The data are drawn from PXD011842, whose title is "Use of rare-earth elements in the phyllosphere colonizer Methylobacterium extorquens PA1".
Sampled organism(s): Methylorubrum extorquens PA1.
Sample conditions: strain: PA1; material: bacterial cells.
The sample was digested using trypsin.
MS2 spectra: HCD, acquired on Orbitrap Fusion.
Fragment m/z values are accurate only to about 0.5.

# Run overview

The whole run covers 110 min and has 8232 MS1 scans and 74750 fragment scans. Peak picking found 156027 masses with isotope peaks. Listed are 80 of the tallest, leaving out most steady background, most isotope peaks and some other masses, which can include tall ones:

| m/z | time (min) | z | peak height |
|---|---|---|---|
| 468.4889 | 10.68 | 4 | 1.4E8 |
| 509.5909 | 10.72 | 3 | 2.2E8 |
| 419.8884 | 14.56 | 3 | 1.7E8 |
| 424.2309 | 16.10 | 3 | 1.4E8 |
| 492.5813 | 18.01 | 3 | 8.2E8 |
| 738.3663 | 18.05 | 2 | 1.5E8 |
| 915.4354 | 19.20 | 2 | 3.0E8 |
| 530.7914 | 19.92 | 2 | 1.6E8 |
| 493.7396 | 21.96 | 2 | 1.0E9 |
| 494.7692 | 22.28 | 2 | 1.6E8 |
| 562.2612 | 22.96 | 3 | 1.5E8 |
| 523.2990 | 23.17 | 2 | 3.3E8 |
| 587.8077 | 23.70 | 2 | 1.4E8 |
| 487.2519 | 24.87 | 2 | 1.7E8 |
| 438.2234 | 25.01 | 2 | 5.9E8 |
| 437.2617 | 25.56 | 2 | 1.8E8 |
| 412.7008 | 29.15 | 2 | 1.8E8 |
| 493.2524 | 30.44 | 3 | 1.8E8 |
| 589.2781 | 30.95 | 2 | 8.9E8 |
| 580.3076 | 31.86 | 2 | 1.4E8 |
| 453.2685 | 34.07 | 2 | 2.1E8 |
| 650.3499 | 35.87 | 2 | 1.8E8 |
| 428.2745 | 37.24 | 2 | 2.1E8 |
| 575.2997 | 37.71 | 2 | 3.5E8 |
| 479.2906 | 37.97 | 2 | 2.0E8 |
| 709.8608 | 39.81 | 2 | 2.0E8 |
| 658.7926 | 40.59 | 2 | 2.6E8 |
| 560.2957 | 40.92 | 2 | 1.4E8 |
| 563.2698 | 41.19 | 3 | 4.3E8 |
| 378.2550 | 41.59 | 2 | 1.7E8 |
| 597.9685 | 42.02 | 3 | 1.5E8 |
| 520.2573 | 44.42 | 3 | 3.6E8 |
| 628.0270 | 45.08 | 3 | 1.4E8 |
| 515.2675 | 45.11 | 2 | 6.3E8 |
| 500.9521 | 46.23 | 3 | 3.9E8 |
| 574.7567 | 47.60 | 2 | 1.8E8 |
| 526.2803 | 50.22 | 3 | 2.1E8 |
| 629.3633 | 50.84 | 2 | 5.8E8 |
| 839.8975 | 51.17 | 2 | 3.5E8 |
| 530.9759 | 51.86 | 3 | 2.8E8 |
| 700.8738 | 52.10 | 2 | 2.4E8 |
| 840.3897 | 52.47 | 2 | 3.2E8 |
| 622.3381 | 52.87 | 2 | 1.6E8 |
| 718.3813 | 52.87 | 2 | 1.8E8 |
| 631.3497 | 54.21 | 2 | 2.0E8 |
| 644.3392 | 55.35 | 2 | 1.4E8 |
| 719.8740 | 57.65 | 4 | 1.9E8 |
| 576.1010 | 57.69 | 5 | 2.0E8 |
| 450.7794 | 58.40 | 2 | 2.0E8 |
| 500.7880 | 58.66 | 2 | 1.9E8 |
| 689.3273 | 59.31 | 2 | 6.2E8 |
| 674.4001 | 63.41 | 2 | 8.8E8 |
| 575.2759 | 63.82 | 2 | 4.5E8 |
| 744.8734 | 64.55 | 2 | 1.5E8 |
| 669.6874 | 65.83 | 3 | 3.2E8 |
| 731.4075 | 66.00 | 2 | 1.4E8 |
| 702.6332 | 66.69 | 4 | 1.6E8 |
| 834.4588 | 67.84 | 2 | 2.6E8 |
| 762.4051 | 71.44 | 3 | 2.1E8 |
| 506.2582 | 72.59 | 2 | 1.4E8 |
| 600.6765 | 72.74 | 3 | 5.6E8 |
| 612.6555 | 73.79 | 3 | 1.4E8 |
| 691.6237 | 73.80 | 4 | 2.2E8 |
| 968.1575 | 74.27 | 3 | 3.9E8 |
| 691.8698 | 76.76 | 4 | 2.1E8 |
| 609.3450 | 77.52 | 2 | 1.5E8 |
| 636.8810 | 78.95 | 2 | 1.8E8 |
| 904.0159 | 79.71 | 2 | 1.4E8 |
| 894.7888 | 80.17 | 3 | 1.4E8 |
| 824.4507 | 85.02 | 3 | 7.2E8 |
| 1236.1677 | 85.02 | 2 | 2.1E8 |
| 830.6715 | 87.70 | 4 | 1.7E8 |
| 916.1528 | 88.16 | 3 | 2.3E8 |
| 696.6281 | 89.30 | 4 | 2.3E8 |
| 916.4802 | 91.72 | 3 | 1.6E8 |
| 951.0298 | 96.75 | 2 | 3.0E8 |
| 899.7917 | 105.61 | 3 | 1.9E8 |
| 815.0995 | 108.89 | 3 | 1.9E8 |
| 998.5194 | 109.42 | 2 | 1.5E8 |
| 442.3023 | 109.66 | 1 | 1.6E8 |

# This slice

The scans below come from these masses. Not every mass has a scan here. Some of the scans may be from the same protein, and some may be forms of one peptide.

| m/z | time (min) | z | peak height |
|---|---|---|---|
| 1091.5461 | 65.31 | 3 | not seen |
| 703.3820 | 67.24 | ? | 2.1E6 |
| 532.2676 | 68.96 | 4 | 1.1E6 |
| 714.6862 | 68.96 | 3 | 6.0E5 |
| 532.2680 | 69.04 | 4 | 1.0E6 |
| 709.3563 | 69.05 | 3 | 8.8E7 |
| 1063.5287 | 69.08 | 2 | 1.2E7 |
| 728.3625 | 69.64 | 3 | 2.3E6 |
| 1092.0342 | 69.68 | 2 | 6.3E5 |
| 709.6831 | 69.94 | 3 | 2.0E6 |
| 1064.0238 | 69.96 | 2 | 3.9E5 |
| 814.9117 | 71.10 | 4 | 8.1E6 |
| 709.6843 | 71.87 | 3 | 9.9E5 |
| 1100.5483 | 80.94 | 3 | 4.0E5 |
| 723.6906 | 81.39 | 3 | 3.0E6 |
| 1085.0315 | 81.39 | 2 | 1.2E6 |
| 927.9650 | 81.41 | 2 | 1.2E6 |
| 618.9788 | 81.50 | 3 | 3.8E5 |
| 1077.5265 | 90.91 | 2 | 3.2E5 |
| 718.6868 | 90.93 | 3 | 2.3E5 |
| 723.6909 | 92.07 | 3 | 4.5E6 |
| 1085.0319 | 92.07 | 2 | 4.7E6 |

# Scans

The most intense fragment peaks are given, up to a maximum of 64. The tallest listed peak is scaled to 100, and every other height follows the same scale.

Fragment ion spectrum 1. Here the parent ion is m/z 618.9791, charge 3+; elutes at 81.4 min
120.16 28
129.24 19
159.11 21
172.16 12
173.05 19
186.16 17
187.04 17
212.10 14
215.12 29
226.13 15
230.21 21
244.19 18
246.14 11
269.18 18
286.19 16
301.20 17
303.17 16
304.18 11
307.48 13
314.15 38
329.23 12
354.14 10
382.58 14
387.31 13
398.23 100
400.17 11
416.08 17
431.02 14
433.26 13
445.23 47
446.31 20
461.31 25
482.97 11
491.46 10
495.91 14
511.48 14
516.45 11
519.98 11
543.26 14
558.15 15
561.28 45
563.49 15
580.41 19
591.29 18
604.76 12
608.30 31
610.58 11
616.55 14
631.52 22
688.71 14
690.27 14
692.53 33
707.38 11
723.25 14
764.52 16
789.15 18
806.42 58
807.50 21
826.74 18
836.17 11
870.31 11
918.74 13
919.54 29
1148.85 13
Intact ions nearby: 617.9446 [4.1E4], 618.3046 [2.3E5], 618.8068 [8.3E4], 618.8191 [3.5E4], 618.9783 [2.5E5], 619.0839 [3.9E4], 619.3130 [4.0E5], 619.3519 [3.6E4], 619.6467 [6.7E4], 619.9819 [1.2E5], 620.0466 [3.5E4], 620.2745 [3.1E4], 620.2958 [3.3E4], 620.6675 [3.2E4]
Top hit: (cam)-AGQFFVGATLNMYPGPK
Probability: 85%
Alternative assignments: something unlisted - 15%
Protein: Methanol dehydrogenase, alpha subunit (mxaF, A0A1P8QPB7, Methylorubrum extorquens)
Fragment annotation:
120.16: immonium F
186.16: b2
226.13: y2-H2O
244.19: y2
286.19: a3
301.20: y3
314.15: b3
398.23: y4
433.26: a4
461.31: b4
516.45: b10-H2O^2
561.28: y5
591.29: b5-NH3
608.30: b5
692.53: y6
707.38: b6
764.52: b7
806.42: y7
807.50: y7 13C
919.54: y8

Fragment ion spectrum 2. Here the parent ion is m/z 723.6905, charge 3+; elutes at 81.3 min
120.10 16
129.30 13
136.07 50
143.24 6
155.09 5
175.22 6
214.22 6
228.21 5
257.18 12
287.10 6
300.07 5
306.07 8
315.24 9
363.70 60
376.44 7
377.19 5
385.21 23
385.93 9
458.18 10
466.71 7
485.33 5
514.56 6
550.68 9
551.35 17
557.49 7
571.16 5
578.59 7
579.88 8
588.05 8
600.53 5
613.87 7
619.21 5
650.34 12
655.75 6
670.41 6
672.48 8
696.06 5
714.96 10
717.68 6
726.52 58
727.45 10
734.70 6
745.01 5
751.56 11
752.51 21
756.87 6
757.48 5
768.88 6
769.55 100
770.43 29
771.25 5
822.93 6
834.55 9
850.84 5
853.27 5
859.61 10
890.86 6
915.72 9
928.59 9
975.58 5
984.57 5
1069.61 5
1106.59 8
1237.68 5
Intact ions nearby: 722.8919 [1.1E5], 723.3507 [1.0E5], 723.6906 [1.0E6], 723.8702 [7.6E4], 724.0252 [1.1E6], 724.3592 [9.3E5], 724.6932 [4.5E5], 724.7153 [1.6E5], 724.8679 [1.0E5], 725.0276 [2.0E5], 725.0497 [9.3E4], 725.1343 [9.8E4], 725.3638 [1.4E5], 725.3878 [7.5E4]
Top hit: AGQFFVGATLNMYPGPK(carb)GDR
Probability: 90%
Protein: Methanol dehydrogenase, alpha subunit (mxaF, A0A1P8QPB7, Methylorubrum extorquens)
Fragment annotation:
120.10: immonium F
129.30: b2 or b3^2
136.07: immonium Y
175.22: y1
257.18: b3
385.21: y7^2
551.35: b5
650.34: b6
672.48: y6
751.56: y14-H2O^2 or y7-H2O
752.51: y7-NH3
769.55: y7
770.43: y7 13C
975.58: b10-NH3
1106.59: b11
1237.68: b12

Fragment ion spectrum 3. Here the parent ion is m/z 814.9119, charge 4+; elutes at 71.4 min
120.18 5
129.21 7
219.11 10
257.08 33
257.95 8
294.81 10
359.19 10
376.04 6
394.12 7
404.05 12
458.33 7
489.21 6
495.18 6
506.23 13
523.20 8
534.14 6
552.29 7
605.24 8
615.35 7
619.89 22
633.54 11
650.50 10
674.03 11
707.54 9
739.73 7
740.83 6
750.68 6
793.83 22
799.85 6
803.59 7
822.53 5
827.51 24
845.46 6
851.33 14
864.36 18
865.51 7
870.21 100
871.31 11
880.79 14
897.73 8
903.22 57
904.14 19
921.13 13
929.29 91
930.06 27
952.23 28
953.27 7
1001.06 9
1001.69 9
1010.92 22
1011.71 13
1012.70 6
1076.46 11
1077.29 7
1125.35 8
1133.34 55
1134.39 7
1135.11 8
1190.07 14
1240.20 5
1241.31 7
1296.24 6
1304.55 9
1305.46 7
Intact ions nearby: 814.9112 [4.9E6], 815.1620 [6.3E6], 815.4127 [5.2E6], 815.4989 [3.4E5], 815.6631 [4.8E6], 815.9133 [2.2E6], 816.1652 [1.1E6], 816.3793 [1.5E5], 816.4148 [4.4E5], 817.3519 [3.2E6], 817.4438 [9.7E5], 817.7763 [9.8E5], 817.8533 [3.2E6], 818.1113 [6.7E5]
Relative to scan 2, this peptide measures about 1087.57 Da heavier. Shared peaks include that scan's b3 and b6. Shifted by that mass, divided by the ion's charge: scan 2's y7^2 to 929.29 (y17^2 here).
Top hit: AGQFFVGATLNMYPGPKGDRQNYEGLGQIK
Probability: 99%
Protein: Methanol dehydrogenase, alpha subunit (mxaF, A0A1P8QPB7, Methylorubrum extorquens)
Fragment annotation:
120.18: immonium F
257.08: b3
404.05: b4
534.14: b5-NH3
615.35: y6
619.89: y17^3
650.50: b6
674.03: y18^3
707.54: b7
793.83: y21^3
803.59: y14^2
827.51: y22^3
870.21: y24^3
880.79: y16^2
903.22: y25^3
929.29: y17^2
952.23: y26^3
1001.06: y27^3
1001.69: y18-H2O^2
1010.92: y18^2
1076.46: y19^2
1133.34: y20^2
1190.07: y21^2
1240.20: y22^2
1304.55: y24^2

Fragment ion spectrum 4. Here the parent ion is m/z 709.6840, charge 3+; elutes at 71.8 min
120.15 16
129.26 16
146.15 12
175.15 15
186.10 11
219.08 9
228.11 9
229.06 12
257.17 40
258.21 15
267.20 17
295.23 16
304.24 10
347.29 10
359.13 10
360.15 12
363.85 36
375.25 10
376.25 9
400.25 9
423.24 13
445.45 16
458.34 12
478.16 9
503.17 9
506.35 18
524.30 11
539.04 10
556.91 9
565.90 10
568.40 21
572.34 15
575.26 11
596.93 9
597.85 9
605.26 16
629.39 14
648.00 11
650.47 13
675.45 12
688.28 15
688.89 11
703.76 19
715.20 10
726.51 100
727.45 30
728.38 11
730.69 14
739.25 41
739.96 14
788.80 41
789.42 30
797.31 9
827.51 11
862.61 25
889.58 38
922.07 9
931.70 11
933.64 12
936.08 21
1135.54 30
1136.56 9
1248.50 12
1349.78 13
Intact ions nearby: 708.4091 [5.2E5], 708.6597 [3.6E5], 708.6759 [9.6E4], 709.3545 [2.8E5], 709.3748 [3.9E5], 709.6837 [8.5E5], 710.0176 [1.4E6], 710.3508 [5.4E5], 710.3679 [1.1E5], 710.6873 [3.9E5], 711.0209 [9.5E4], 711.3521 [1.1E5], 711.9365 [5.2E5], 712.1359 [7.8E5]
Against scan 2, the neutral mass is about 42.02 Da lighter. Recurring here: scan 2's b3, b6 and y1. Shifted by that mass, divided by the ion's charge: that scan's y7^2 to 363.85.
Top hit: AGQFFVGATLN(deam)MYPGPKGDR
Probability: 95%
Protein: Methanol dehydrogenase, alpha subunit (mxaF, A0A1P8QPB7, Methylorubrum extorquens)
Fragment annotation:
120.15: immonium F
175.15: y1
257.17: b3
347.29: y3
363.85: y7^2
445.45: y8^2
568.40: y10^2
572.34: y5
629.39: y6
650.47: b6
675.45: y12^2
703.76: prec-H2O^3
726.51: y7
727.45: y7 13C
739.25: y14^2
788.80: y15^2
862.61: y16^2
889.58: y8
936.08: y17^2
1135.54: y10
1136.56: y10 13C
1248.50: y11
1349.78: y12

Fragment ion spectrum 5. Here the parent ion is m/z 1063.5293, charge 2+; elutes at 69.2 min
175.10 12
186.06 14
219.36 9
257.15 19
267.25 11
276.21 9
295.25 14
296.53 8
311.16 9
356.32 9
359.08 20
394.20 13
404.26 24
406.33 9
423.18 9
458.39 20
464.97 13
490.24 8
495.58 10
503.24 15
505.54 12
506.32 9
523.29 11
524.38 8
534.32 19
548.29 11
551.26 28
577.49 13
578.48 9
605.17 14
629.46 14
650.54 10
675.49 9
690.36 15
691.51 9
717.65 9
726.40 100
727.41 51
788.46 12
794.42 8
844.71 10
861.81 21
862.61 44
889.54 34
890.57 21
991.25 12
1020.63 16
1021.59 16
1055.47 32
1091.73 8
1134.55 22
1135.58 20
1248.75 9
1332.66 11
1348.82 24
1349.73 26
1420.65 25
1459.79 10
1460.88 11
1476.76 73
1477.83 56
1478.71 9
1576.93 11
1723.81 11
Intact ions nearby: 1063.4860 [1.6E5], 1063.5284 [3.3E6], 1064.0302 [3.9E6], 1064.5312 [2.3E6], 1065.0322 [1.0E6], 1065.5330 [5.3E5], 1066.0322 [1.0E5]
Compared with scan 4, the neutral mass is about 0.99 Da lighter. Shared peaks include scan 4's b3, y1, y6, y7, y8 and y15^2.
Top hit: AGQFFVGATLNMYPGPKGDR
Probability: 99%
Protein: Methanol dehydrogenase, alpha subunit (mxaF, A0A1P8QPB7, Methylorubrum extorquens)
Fragment annotation:
175.10: y1
257.15: b3
404.26: b4
523.29: a5
534.32: b5-NH3
551.26: b5
629.46: y6
690.36: b7-NH3
726.40: y7
727.41: y7 13C
788.46: y15^2
889.54: y8
890.57: y8 13C
1020.63: y9
1055.47: prec-NH3^2
1134.55: y10
1135.58: y10 13C
1348.82: y12
1459.79: y14-NH3
1460.88: y14-NH3 13C
1476.76: y14
1477.83: y14 13C

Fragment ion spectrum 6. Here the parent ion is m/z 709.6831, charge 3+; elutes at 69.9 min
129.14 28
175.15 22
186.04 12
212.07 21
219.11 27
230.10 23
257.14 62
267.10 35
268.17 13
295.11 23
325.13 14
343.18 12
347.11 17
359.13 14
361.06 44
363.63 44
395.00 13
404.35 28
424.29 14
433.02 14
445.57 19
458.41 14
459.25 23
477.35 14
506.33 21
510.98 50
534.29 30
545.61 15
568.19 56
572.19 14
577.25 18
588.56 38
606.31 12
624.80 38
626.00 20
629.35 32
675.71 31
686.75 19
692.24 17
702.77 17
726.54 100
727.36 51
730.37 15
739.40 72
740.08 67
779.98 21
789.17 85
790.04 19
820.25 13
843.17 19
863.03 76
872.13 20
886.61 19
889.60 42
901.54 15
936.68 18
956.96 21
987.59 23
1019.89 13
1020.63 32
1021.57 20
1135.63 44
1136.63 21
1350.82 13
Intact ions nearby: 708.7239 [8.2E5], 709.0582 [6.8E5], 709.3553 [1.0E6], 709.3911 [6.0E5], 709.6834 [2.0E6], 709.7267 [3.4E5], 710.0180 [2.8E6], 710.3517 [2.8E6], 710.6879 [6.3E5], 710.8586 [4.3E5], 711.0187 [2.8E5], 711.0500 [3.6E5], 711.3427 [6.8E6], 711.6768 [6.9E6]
The same precursor as scan 4, but 2 min earlier. Recurring here: scan 4's y7, y8, y8^2, y10, y10^2, y12^2, y14^2 and y15^2.
Top hit: AGQFFVGATLN(deam)MYPGPKGDR
Probability: 98%
Protein: Methanol dehydrogenase, alpha subunit (mxaF, A0A1P8QPB7, Methylorubrum extorquens)
Fragment annotation:
129.14: b2
175.15: y1
257.14: b3
404.35: b4
445.57: y8^2
458.41: y4-NH3
510.98: y9^2
534.29: b5-NH3
545.61: b11-H2O^2
568.19: y10^2
624.80: y11^2 or y17^3
629.35: y6
675.71: y12^2
726.54: y7
727.36: y7 13C
739.40: y14^2
779.98: y15-H2O^2
789.17: y15^2
889.60: y8
1020.63: y9
1021.57: y9 13C
1135.63: y10
1136.63: y10 13C

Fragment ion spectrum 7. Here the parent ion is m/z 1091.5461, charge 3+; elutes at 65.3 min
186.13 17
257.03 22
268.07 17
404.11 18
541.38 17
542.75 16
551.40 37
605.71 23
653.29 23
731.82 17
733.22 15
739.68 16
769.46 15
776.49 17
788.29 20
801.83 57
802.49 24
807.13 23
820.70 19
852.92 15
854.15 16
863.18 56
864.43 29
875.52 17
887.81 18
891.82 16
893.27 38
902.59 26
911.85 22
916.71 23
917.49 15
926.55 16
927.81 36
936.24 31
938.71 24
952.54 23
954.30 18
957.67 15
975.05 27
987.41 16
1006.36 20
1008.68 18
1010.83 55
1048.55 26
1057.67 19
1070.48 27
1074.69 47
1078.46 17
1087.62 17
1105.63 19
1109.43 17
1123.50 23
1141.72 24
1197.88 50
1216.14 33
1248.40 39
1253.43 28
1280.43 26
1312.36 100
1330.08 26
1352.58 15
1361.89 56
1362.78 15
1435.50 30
Relative to scan 3, the neutral mass is about 16.00 Da heavier. Shared peaks include scan 3's b3, b4 and y18^2. Shifted by that mass, divided by the ion's charge: scan 3's y21^2 to 1197.88, y22^2 to 1248.40, y24^2 to 1312.36, y27^3 to 1006.36.
Top hit: AGQFFVGATLNM(ox)YPGPKGDRQNYEGLGQIK
Probability: 90%
Protein: Methanol dehydrogenase, alpha subunit (mxaF, A0A1P8QPB7, Methylorubrum extorquens)
Fragment annotation:
257.03: b3
404.11: b4
541.38: y5-NH3
551.40: b5
1006.36: y27^3
1010.83: y18^2
1197.88: y21^2
1248.40: y22^2
1253.43: b12
1312.36: y24^2
1330.08: b24^2
1361.89: y25^2
1435.50: y26^2

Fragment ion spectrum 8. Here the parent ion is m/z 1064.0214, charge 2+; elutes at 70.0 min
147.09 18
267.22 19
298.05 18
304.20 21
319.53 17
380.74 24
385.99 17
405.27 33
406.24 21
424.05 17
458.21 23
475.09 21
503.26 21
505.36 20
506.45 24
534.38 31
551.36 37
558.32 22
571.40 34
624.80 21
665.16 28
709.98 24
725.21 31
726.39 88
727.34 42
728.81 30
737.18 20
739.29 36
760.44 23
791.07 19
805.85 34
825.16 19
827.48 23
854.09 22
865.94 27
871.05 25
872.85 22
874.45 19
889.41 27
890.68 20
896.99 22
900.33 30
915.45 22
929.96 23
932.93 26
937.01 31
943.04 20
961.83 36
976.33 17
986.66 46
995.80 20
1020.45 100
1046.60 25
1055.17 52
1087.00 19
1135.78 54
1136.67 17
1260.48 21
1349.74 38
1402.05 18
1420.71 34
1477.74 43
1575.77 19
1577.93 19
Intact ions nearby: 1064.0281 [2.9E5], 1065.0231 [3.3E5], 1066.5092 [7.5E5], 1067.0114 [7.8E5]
The same neutral mass as scan 6, at another charge and at about the same time. The peaks in common include that scan's y7, y8, y9, y10 and y14^2.
Top hit: AGQFFVGATLN(deam)MYPGPKGDR
Probability: 98%
Protein: Methanol dehydrogenase, alpha subunit (mxaF, A0A1P8QPB7, Methylorubrum extorquens)
Fragment annotation:
458.21: y4-NH3
475.09: y4
534.38: b5-NH3
551.36: b5
624.80: y11^2
726.39: y7
727.34: y7 13C
739.29: y14^2
760.44: b8-H2O
889.41: y8
1020.45: y9
1055.17: prec-H2O^2
1135.78: y10
1136.67: y10 13C
1349.74: y12
1420.71: y13
1477.74: y14

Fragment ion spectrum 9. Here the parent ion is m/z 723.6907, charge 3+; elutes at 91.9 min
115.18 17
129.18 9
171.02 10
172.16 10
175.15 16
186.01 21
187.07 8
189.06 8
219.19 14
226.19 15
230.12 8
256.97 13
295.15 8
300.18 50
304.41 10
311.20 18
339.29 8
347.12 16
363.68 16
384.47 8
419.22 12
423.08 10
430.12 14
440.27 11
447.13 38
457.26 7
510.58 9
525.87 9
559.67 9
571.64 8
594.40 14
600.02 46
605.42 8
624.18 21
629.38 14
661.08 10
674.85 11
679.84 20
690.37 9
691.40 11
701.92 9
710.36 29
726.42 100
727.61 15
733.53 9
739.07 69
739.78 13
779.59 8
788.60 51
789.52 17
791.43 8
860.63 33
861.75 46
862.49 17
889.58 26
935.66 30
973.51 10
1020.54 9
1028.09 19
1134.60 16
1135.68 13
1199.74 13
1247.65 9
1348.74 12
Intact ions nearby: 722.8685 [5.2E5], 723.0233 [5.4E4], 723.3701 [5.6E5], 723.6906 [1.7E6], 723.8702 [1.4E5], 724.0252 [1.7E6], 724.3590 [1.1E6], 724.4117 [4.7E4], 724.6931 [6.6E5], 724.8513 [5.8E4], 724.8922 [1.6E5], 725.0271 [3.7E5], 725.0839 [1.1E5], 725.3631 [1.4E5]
Against scan 5, this peptide measures about 43.01 Da heavier. The peaks in common include that scan's y1, y6, y7, y8, y9, y10, y12 and y15^2. Moved by the same mass: scan 5's b3 to 300.18, b4 to 447.13, b5 to 594.40.
Top hit: (carb)-AGQFFVGATLNMYPGPKGDR
Probability: 85%
Alternative assignments: something unlisted - 15%
Protein: Methanol dehydrogenase, alpha subunit (mxaF, A0A1P8QPB7, Methylorubrum extorquens)
Fragment annotation:
115.18: b1
175.15: y1
300.18: b3
347.12: y3
363.68: y7^2
419.22: a4
430.12: b4-NH3
447.13: b4
457.26: y4-H2O
594.40: b5
624.18: y17^3 or y11^2
629.38: y6
674.85: y12^2
710.36: y13^2
726.42: y7
727.61: y7 13C
739.07: y14^2
779.59: y15-H2O^2
788.60: y15^2
861.75: y16^2
889.58: y8
935.66: y17^2
1020.54: y9
1028.09: y19^2
1134.60: y10
1135.68: y10 13C
1247.65: y11
1348.74: y12

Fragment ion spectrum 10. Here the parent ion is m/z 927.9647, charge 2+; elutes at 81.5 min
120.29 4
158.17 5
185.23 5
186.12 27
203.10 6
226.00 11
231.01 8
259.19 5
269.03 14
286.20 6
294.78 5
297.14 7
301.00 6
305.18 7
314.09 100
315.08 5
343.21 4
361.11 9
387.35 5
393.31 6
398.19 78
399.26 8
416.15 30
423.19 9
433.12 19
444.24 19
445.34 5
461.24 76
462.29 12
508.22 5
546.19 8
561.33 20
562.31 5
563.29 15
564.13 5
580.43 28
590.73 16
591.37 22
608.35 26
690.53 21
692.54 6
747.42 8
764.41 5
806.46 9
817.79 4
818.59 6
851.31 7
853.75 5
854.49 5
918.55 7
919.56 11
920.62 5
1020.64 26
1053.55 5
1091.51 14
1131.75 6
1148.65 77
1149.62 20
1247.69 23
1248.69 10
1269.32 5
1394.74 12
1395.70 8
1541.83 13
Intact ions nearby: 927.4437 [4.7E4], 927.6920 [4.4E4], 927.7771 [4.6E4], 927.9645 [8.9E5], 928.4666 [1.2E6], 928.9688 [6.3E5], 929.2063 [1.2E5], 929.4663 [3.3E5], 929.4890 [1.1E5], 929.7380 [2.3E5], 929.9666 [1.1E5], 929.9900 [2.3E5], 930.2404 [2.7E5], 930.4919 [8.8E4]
The same neutral mass as scan 1, at another charge and at about the same time. Recurring here: that scan's b3, b4, b5, b7, y4, y5, y6 and y7.
Top hit: (cam)-AGQFFVGATLNMYPGPK
Probability: 60%
Alternative assignments: something unlisted - 40%
Protein: Methanol dehydrogenase, alpha subunit (mxaF, A0A1P8QPB7, Methylorubrum extorquens), if the peptide is right
Fragment annotation:
120.29: immonium F
158.17: a2
186.12: b2
286.20: a3
297.14: b3-NH3
314.09: b3
398.19: y4
399.26: y4 13C
433.12: a4
444.24: b4-NH3
445.34: b4-NH3 13C
461.24: b4
462.29: b4 13C
561.33: y5
562.31: y5 13C
580.43: a5
591.37: b5-NH3
608.35: b5
692.54: y6
747.42: b7-NH3
764.41: b7
806.46: y7
918.55: b9-H2O
1020.64: y9
1091.51: y10
1148.65: y11
1149.62: y11 13C
1247.69: y12
1248.69: y12 13C
1394.74: y13
1395.70: y13 13C
1541.83: y14

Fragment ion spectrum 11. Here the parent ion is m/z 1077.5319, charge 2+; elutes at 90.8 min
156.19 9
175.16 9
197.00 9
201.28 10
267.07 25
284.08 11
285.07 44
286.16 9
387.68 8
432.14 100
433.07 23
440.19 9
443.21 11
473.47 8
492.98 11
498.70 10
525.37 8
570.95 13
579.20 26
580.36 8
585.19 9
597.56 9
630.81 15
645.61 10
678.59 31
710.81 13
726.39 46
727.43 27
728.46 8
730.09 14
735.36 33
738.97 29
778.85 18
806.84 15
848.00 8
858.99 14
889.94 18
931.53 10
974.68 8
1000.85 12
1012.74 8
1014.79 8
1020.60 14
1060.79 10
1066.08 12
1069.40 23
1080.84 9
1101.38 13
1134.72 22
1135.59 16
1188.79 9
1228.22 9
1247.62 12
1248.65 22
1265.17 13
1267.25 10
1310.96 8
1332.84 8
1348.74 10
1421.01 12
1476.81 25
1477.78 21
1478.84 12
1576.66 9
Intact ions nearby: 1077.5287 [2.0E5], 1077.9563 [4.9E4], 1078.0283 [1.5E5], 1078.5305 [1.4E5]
Compared with scan 5, this peptide measures about 28.01 Da heavier. The peaks in common include that scan's y1, y7, y12 and y14. Moved by the same mass: scan 5's b3 to 285.07, b4 to 432.14, b5 to 579.20.
Top hit: (fo)-AGQFFVGATLNMYPGPKGDR
Probability: 90%
Protein: Methanol dehydrogenase, alpha subunit (mxaF, A0A1P8QPB7, Methylorubrum extorquens)
Fragment annotation:
175.16: y1
267.07: b3-H2O
285.07: b3
432.14: b4
433.07: b4 13C
579.20: b5
580.36: b5 13C
678.59: b6
726.39: y7
727.43: y7 13C
735.36: b7
738.97: y14^2
1020.60: y9 or b10
1134.72: b11 or y10
1247.62: y11
1248.65: b12-NH3
1348.74: y12
1476.81: y14
1477.78: y14 13C

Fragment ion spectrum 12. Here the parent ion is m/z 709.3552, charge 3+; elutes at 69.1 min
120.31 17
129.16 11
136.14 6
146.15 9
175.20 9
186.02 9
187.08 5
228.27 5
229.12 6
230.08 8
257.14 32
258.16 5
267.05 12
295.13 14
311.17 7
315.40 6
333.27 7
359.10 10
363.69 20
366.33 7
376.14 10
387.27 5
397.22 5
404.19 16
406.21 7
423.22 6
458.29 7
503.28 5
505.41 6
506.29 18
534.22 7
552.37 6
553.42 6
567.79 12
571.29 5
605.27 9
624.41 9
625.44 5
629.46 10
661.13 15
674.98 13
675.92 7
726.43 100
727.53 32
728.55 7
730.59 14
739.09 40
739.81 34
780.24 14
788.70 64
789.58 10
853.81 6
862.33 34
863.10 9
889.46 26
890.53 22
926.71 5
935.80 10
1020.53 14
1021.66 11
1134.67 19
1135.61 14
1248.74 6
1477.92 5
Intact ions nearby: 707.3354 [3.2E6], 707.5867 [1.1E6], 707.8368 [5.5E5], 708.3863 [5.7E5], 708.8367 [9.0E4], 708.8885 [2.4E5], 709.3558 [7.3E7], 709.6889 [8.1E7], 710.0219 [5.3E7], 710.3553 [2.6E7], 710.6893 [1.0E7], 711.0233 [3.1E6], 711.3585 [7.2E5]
Same neutral mass as scan 5, in a different charge state and at about the same time. The peaks in common include scan 5's b4, y1, y6, y7, y8, y9, y10 and y15^2.
Top hit: AGQFFVGATLNMYPGPKGDR
Probability: 99%
Protein: Methanol dehydrogenase, alpha subunit (mxaF, A0A1P8QPB7, Methylorubrum extorquens)
Fragment annotation:
129.16: b2
136.14: immonium Y
175.20: y1
229.12: a3
257.14: b3
315.40: y6^2
363.69: y7^2
376.14: a4
387.27: b4-NH3
404.19: b4
458.29: y4-NH3
534.22: b5-NH3
567.79: y10^2
624.41: y11^2
629.46: y6
674.98: y12^2
726.43: y7
727.53: y7 13C
739.09: y14^2
788.70: y15^2
862.33: y16^2
889.46: y8
926.71: y17-H2O^2
935.80: y17^2
1020.53: y9
1021.66: y9 13C
1134.67: y10
1135.61: y10 13C

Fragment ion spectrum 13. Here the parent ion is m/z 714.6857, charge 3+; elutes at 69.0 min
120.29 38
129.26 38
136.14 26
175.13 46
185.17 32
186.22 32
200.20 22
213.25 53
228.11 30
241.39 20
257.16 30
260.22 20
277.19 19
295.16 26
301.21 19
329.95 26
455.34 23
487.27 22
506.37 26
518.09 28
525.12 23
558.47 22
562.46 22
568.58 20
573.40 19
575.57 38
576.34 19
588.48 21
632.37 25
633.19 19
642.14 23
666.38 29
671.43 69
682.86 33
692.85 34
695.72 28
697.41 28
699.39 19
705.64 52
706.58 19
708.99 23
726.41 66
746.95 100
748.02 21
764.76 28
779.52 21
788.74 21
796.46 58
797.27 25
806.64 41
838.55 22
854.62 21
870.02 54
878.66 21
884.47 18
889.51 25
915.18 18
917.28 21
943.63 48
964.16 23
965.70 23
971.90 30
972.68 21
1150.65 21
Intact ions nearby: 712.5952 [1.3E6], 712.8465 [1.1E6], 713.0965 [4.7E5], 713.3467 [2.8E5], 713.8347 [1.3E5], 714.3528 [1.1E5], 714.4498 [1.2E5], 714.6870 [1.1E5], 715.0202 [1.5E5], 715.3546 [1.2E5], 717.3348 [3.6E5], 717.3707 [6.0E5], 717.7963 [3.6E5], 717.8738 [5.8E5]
Against scan 5, this peptide measures about 15.99 Da heavier. Recurring here: that scan's b3, y1, y7 and y8. Shifted by that mass, divided by the ion's charge: scan 5's y10 to 1150.65, y15^2 to 796.46.
Top hit: AGQFFVGATLNM(ox)YPGPKGDR
Probability: 99%
Protein: Methanol dehydrogenase, alpha subunit (mxaF, A0A1P8QPB7, Methylorubrum extorquens)
Fragment annotation:
120.29: immonium F
129.26: b2 or b3^2
136.14: immonium Y
175.13: y1
257.16: b3
575.57: y10^2
632.37: y11^2 or b6-H2O
682.86: y12^2
726.41: y7
746.95: y14^2
796.46: y15^2
870.02: y16^2
889.51: y8
943.63: y17^2
1150.65: y10

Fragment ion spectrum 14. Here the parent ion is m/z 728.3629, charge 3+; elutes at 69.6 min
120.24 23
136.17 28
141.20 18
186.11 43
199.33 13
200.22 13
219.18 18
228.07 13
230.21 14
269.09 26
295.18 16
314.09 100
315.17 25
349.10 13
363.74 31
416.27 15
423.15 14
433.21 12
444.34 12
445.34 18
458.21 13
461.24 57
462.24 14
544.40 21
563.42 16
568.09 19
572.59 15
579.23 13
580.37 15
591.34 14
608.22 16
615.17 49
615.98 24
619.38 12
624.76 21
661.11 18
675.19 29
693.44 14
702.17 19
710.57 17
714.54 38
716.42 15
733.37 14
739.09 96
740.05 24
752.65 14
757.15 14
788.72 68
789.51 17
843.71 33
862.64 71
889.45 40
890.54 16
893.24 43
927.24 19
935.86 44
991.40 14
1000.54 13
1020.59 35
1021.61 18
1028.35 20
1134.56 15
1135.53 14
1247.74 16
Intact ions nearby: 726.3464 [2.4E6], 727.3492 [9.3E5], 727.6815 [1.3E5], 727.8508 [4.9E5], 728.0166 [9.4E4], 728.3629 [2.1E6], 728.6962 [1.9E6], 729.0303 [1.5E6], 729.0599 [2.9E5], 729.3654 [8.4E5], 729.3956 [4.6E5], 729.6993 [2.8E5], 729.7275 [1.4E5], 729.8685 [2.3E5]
Against scan 5, the neutral mass is about 57.02 Da heavier. Shared peaks include scan 5's y8, y9, y10 and y15^2. Moved by the same mass: scan 5's b3 to 314.09, b4 to 461.24, b5 to 608.22.
Top hit: (cam)-AGQFFVGATLNMYPGPKGDR
Probability: 85%
Alternative assignments: something unlisted - 15%
Protein: Methanol dehydrogenase, alpha subunit (mxaF, A0A1P8QPB7, Methylorubrum extorquens)
Fragment annotation:
120.24: immonium F
136.17: immonium Y
186.11: b2
314.09: b3
363.74: y7^2
433.21: a4
445.34: y8^2
458.21: y4-NH3
461.24: b4
462.24: b4 13C
568.09: y10^2
591.34: b5-NH3
608.22: b5
675.19: y12^2
710.57: y13^2
739.09: y14^2
788.72: y15^2
889.45: y8
890.54: y8 13C
935.86: y17^2
1020.59: y9
1021.61: y9 13C
1028.35: y19^2
1134.56: y10
1247.74: y11

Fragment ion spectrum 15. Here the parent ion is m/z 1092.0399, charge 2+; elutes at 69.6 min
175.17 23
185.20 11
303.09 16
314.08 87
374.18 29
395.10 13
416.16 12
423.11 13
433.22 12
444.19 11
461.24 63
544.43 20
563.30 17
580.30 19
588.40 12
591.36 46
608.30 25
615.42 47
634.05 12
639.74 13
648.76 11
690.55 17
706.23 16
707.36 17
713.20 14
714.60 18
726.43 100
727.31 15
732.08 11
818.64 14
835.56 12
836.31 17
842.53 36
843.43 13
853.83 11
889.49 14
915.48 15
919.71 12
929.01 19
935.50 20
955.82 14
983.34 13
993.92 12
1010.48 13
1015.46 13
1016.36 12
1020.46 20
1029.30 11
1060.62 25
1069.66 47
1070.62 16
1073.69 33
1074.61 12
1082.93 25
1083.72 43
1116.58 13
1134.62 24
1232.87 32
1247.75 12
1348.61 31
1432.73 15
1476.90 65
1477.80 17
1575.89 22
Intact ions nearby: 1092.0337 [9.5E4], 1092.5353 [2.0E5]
Same neutral mass as scan 14, in a different charge state and at about the same time. The peaks in common include that scan's b3, b4, b5, y8, y9, y10, y11 and y17^2.
Top hit: (cam)-AGQFFVGATLNMYPGPKGDR
Probability: 60%
Alternative assignments: something unlisted - 40%
Protein: Methanol dehydrogenase, alpha subunit (mxaF, A0A1P8QPB7, Methylorubrum extorquens), if the peptide is right
Fragment annotation:
175.17: y1
314.08: b3
433.22: a4
444.19: b4-NH3
461.24: b4
580.30: a5
591.36: b5-NH3
608.30: b5
615.42: y11-H2O^2
690.55: b6-NH3
707.36: b6
726.43: y7
727.31: y7 13C
835.56: b8
889.49: y8
935.50: y17^2
1020.46: y9
1082.93: prec-H2O^2
1116.58: y10-H2O
1134.62: y10
1247.75: y11
1348.61: y12
1476.90: y14
1477.80: y14 13C
1575.89: y15

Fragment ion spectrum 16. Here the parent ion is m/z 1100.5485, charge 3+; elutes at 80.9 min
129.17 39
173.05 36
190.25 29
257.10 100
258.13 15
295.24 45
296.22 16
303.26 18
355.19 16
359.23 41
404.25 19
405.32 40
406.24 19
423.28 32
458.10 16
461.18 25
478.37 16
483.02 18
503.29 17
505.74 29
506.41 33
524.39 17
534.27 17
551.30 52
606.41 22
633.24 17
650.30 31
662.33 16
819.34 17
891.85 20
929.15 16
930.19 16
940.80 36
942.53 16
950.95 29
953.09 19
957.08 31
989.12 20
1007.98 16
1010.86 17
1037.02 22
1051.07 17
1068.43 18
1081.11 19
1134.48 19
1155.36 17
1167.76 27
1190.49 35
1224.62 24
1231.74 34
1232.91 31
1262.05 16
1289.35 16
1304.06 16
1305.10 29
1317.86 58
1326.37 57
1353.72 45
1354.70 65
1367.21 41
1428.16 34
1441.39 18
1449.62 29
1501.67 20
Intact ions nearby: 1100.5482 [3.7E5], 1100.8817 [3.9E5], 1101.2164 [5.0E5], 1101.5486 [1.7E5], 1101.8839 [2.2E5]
Top hit: none found

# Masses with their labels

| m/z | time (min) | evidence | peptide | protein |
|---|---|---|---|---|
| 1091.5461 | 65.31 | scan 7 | AGQFFVGATLNM(ox)YPGPKGDRQNYEGLGQIK | mxaF |
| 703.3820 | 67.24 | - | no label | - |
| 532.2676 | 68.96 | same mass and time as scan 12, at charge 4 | AGQFFVGATLNMYPGPKGDR | mxaF |
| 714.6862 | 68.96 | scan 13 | AGQFFVGATLNM(ox)YPGPKGDR | mxaF |
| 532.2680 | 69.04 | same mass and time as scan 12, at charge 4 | AGQFFVGATLNMYPGPKGDR | mxaF |
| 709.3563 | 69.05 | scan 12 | AGQFFVGATLNMYPGPKGDR | mxaF |
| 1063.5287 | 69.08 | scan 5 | AGQFFVGATLNMYPGPKGDR | mxaF |
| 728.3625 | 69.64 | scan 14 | (cam)-AGQFFVGATLNMYPGPKGDR | mxaF |
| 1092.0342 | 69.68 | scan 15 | (cam)-AGQFFVGATLNMYPGPKGDR (uncertain) | mxaF, if the peptide is right |
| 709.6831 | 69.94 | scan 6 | AGQFFVGATLN(deam)MYPGPKGDR | mxaF |
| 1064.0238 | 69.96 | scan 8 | AGQFFVGATLN(deam)MYPGPKGDR | mxaF |
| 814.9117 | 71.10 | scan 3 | AGQFFVGATLNMYPGPKGDRQNYEGLGQIK | mxaF |
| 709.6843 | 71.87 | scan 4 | AGQFFVGATLN(deam)MYPGPKGDR | mxaF |
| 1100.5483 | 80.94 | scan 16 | no label | - |
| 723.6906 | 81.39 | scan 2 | AGQFFVGATLNMYPGPK(carb)GDR | mxaF |
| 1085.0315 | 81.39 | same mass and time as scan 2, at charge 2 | AGQFFVGATLNMYPGPK(carb)GDR | mxaF |
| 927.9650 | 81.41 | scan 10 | (cam)-AGQFFVGATLNMYPGPK (uncertain) | mxaF, if the peptide is right |
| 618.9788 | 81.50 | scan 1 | (cam)-AGQFFVGATLNMYPGPK | mxaF |
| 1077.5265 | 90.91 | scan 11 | (fo)-AGQFFVGATLNMYPGPKGDR | mxaF |
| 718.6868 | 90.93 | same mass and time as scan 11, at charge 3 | (fo)-AGQFFVGATLNMYPGPKGDR | mxaF |
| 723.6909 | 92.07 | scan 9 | (carb)-AGQFFVGATLNMYPGPKGDR | mxaF |
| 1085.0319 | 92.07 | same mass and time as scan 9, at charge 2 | (carb)-AGQFFVGATLNMYPGPKGDR | mxaF |

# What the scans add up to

- Scans 1, 2, 3, 4, 5, 6, 7, 8, 9, 11, 12, 13 and 14: 3 peptides of Methanol dehydrogenase, alpha subunit (mxaF, A0A1P8QPB7, Methylorubrum extorquens). These scans cover residues 454-483 of its 626 residues. Scans 10 and 15 may belong here too.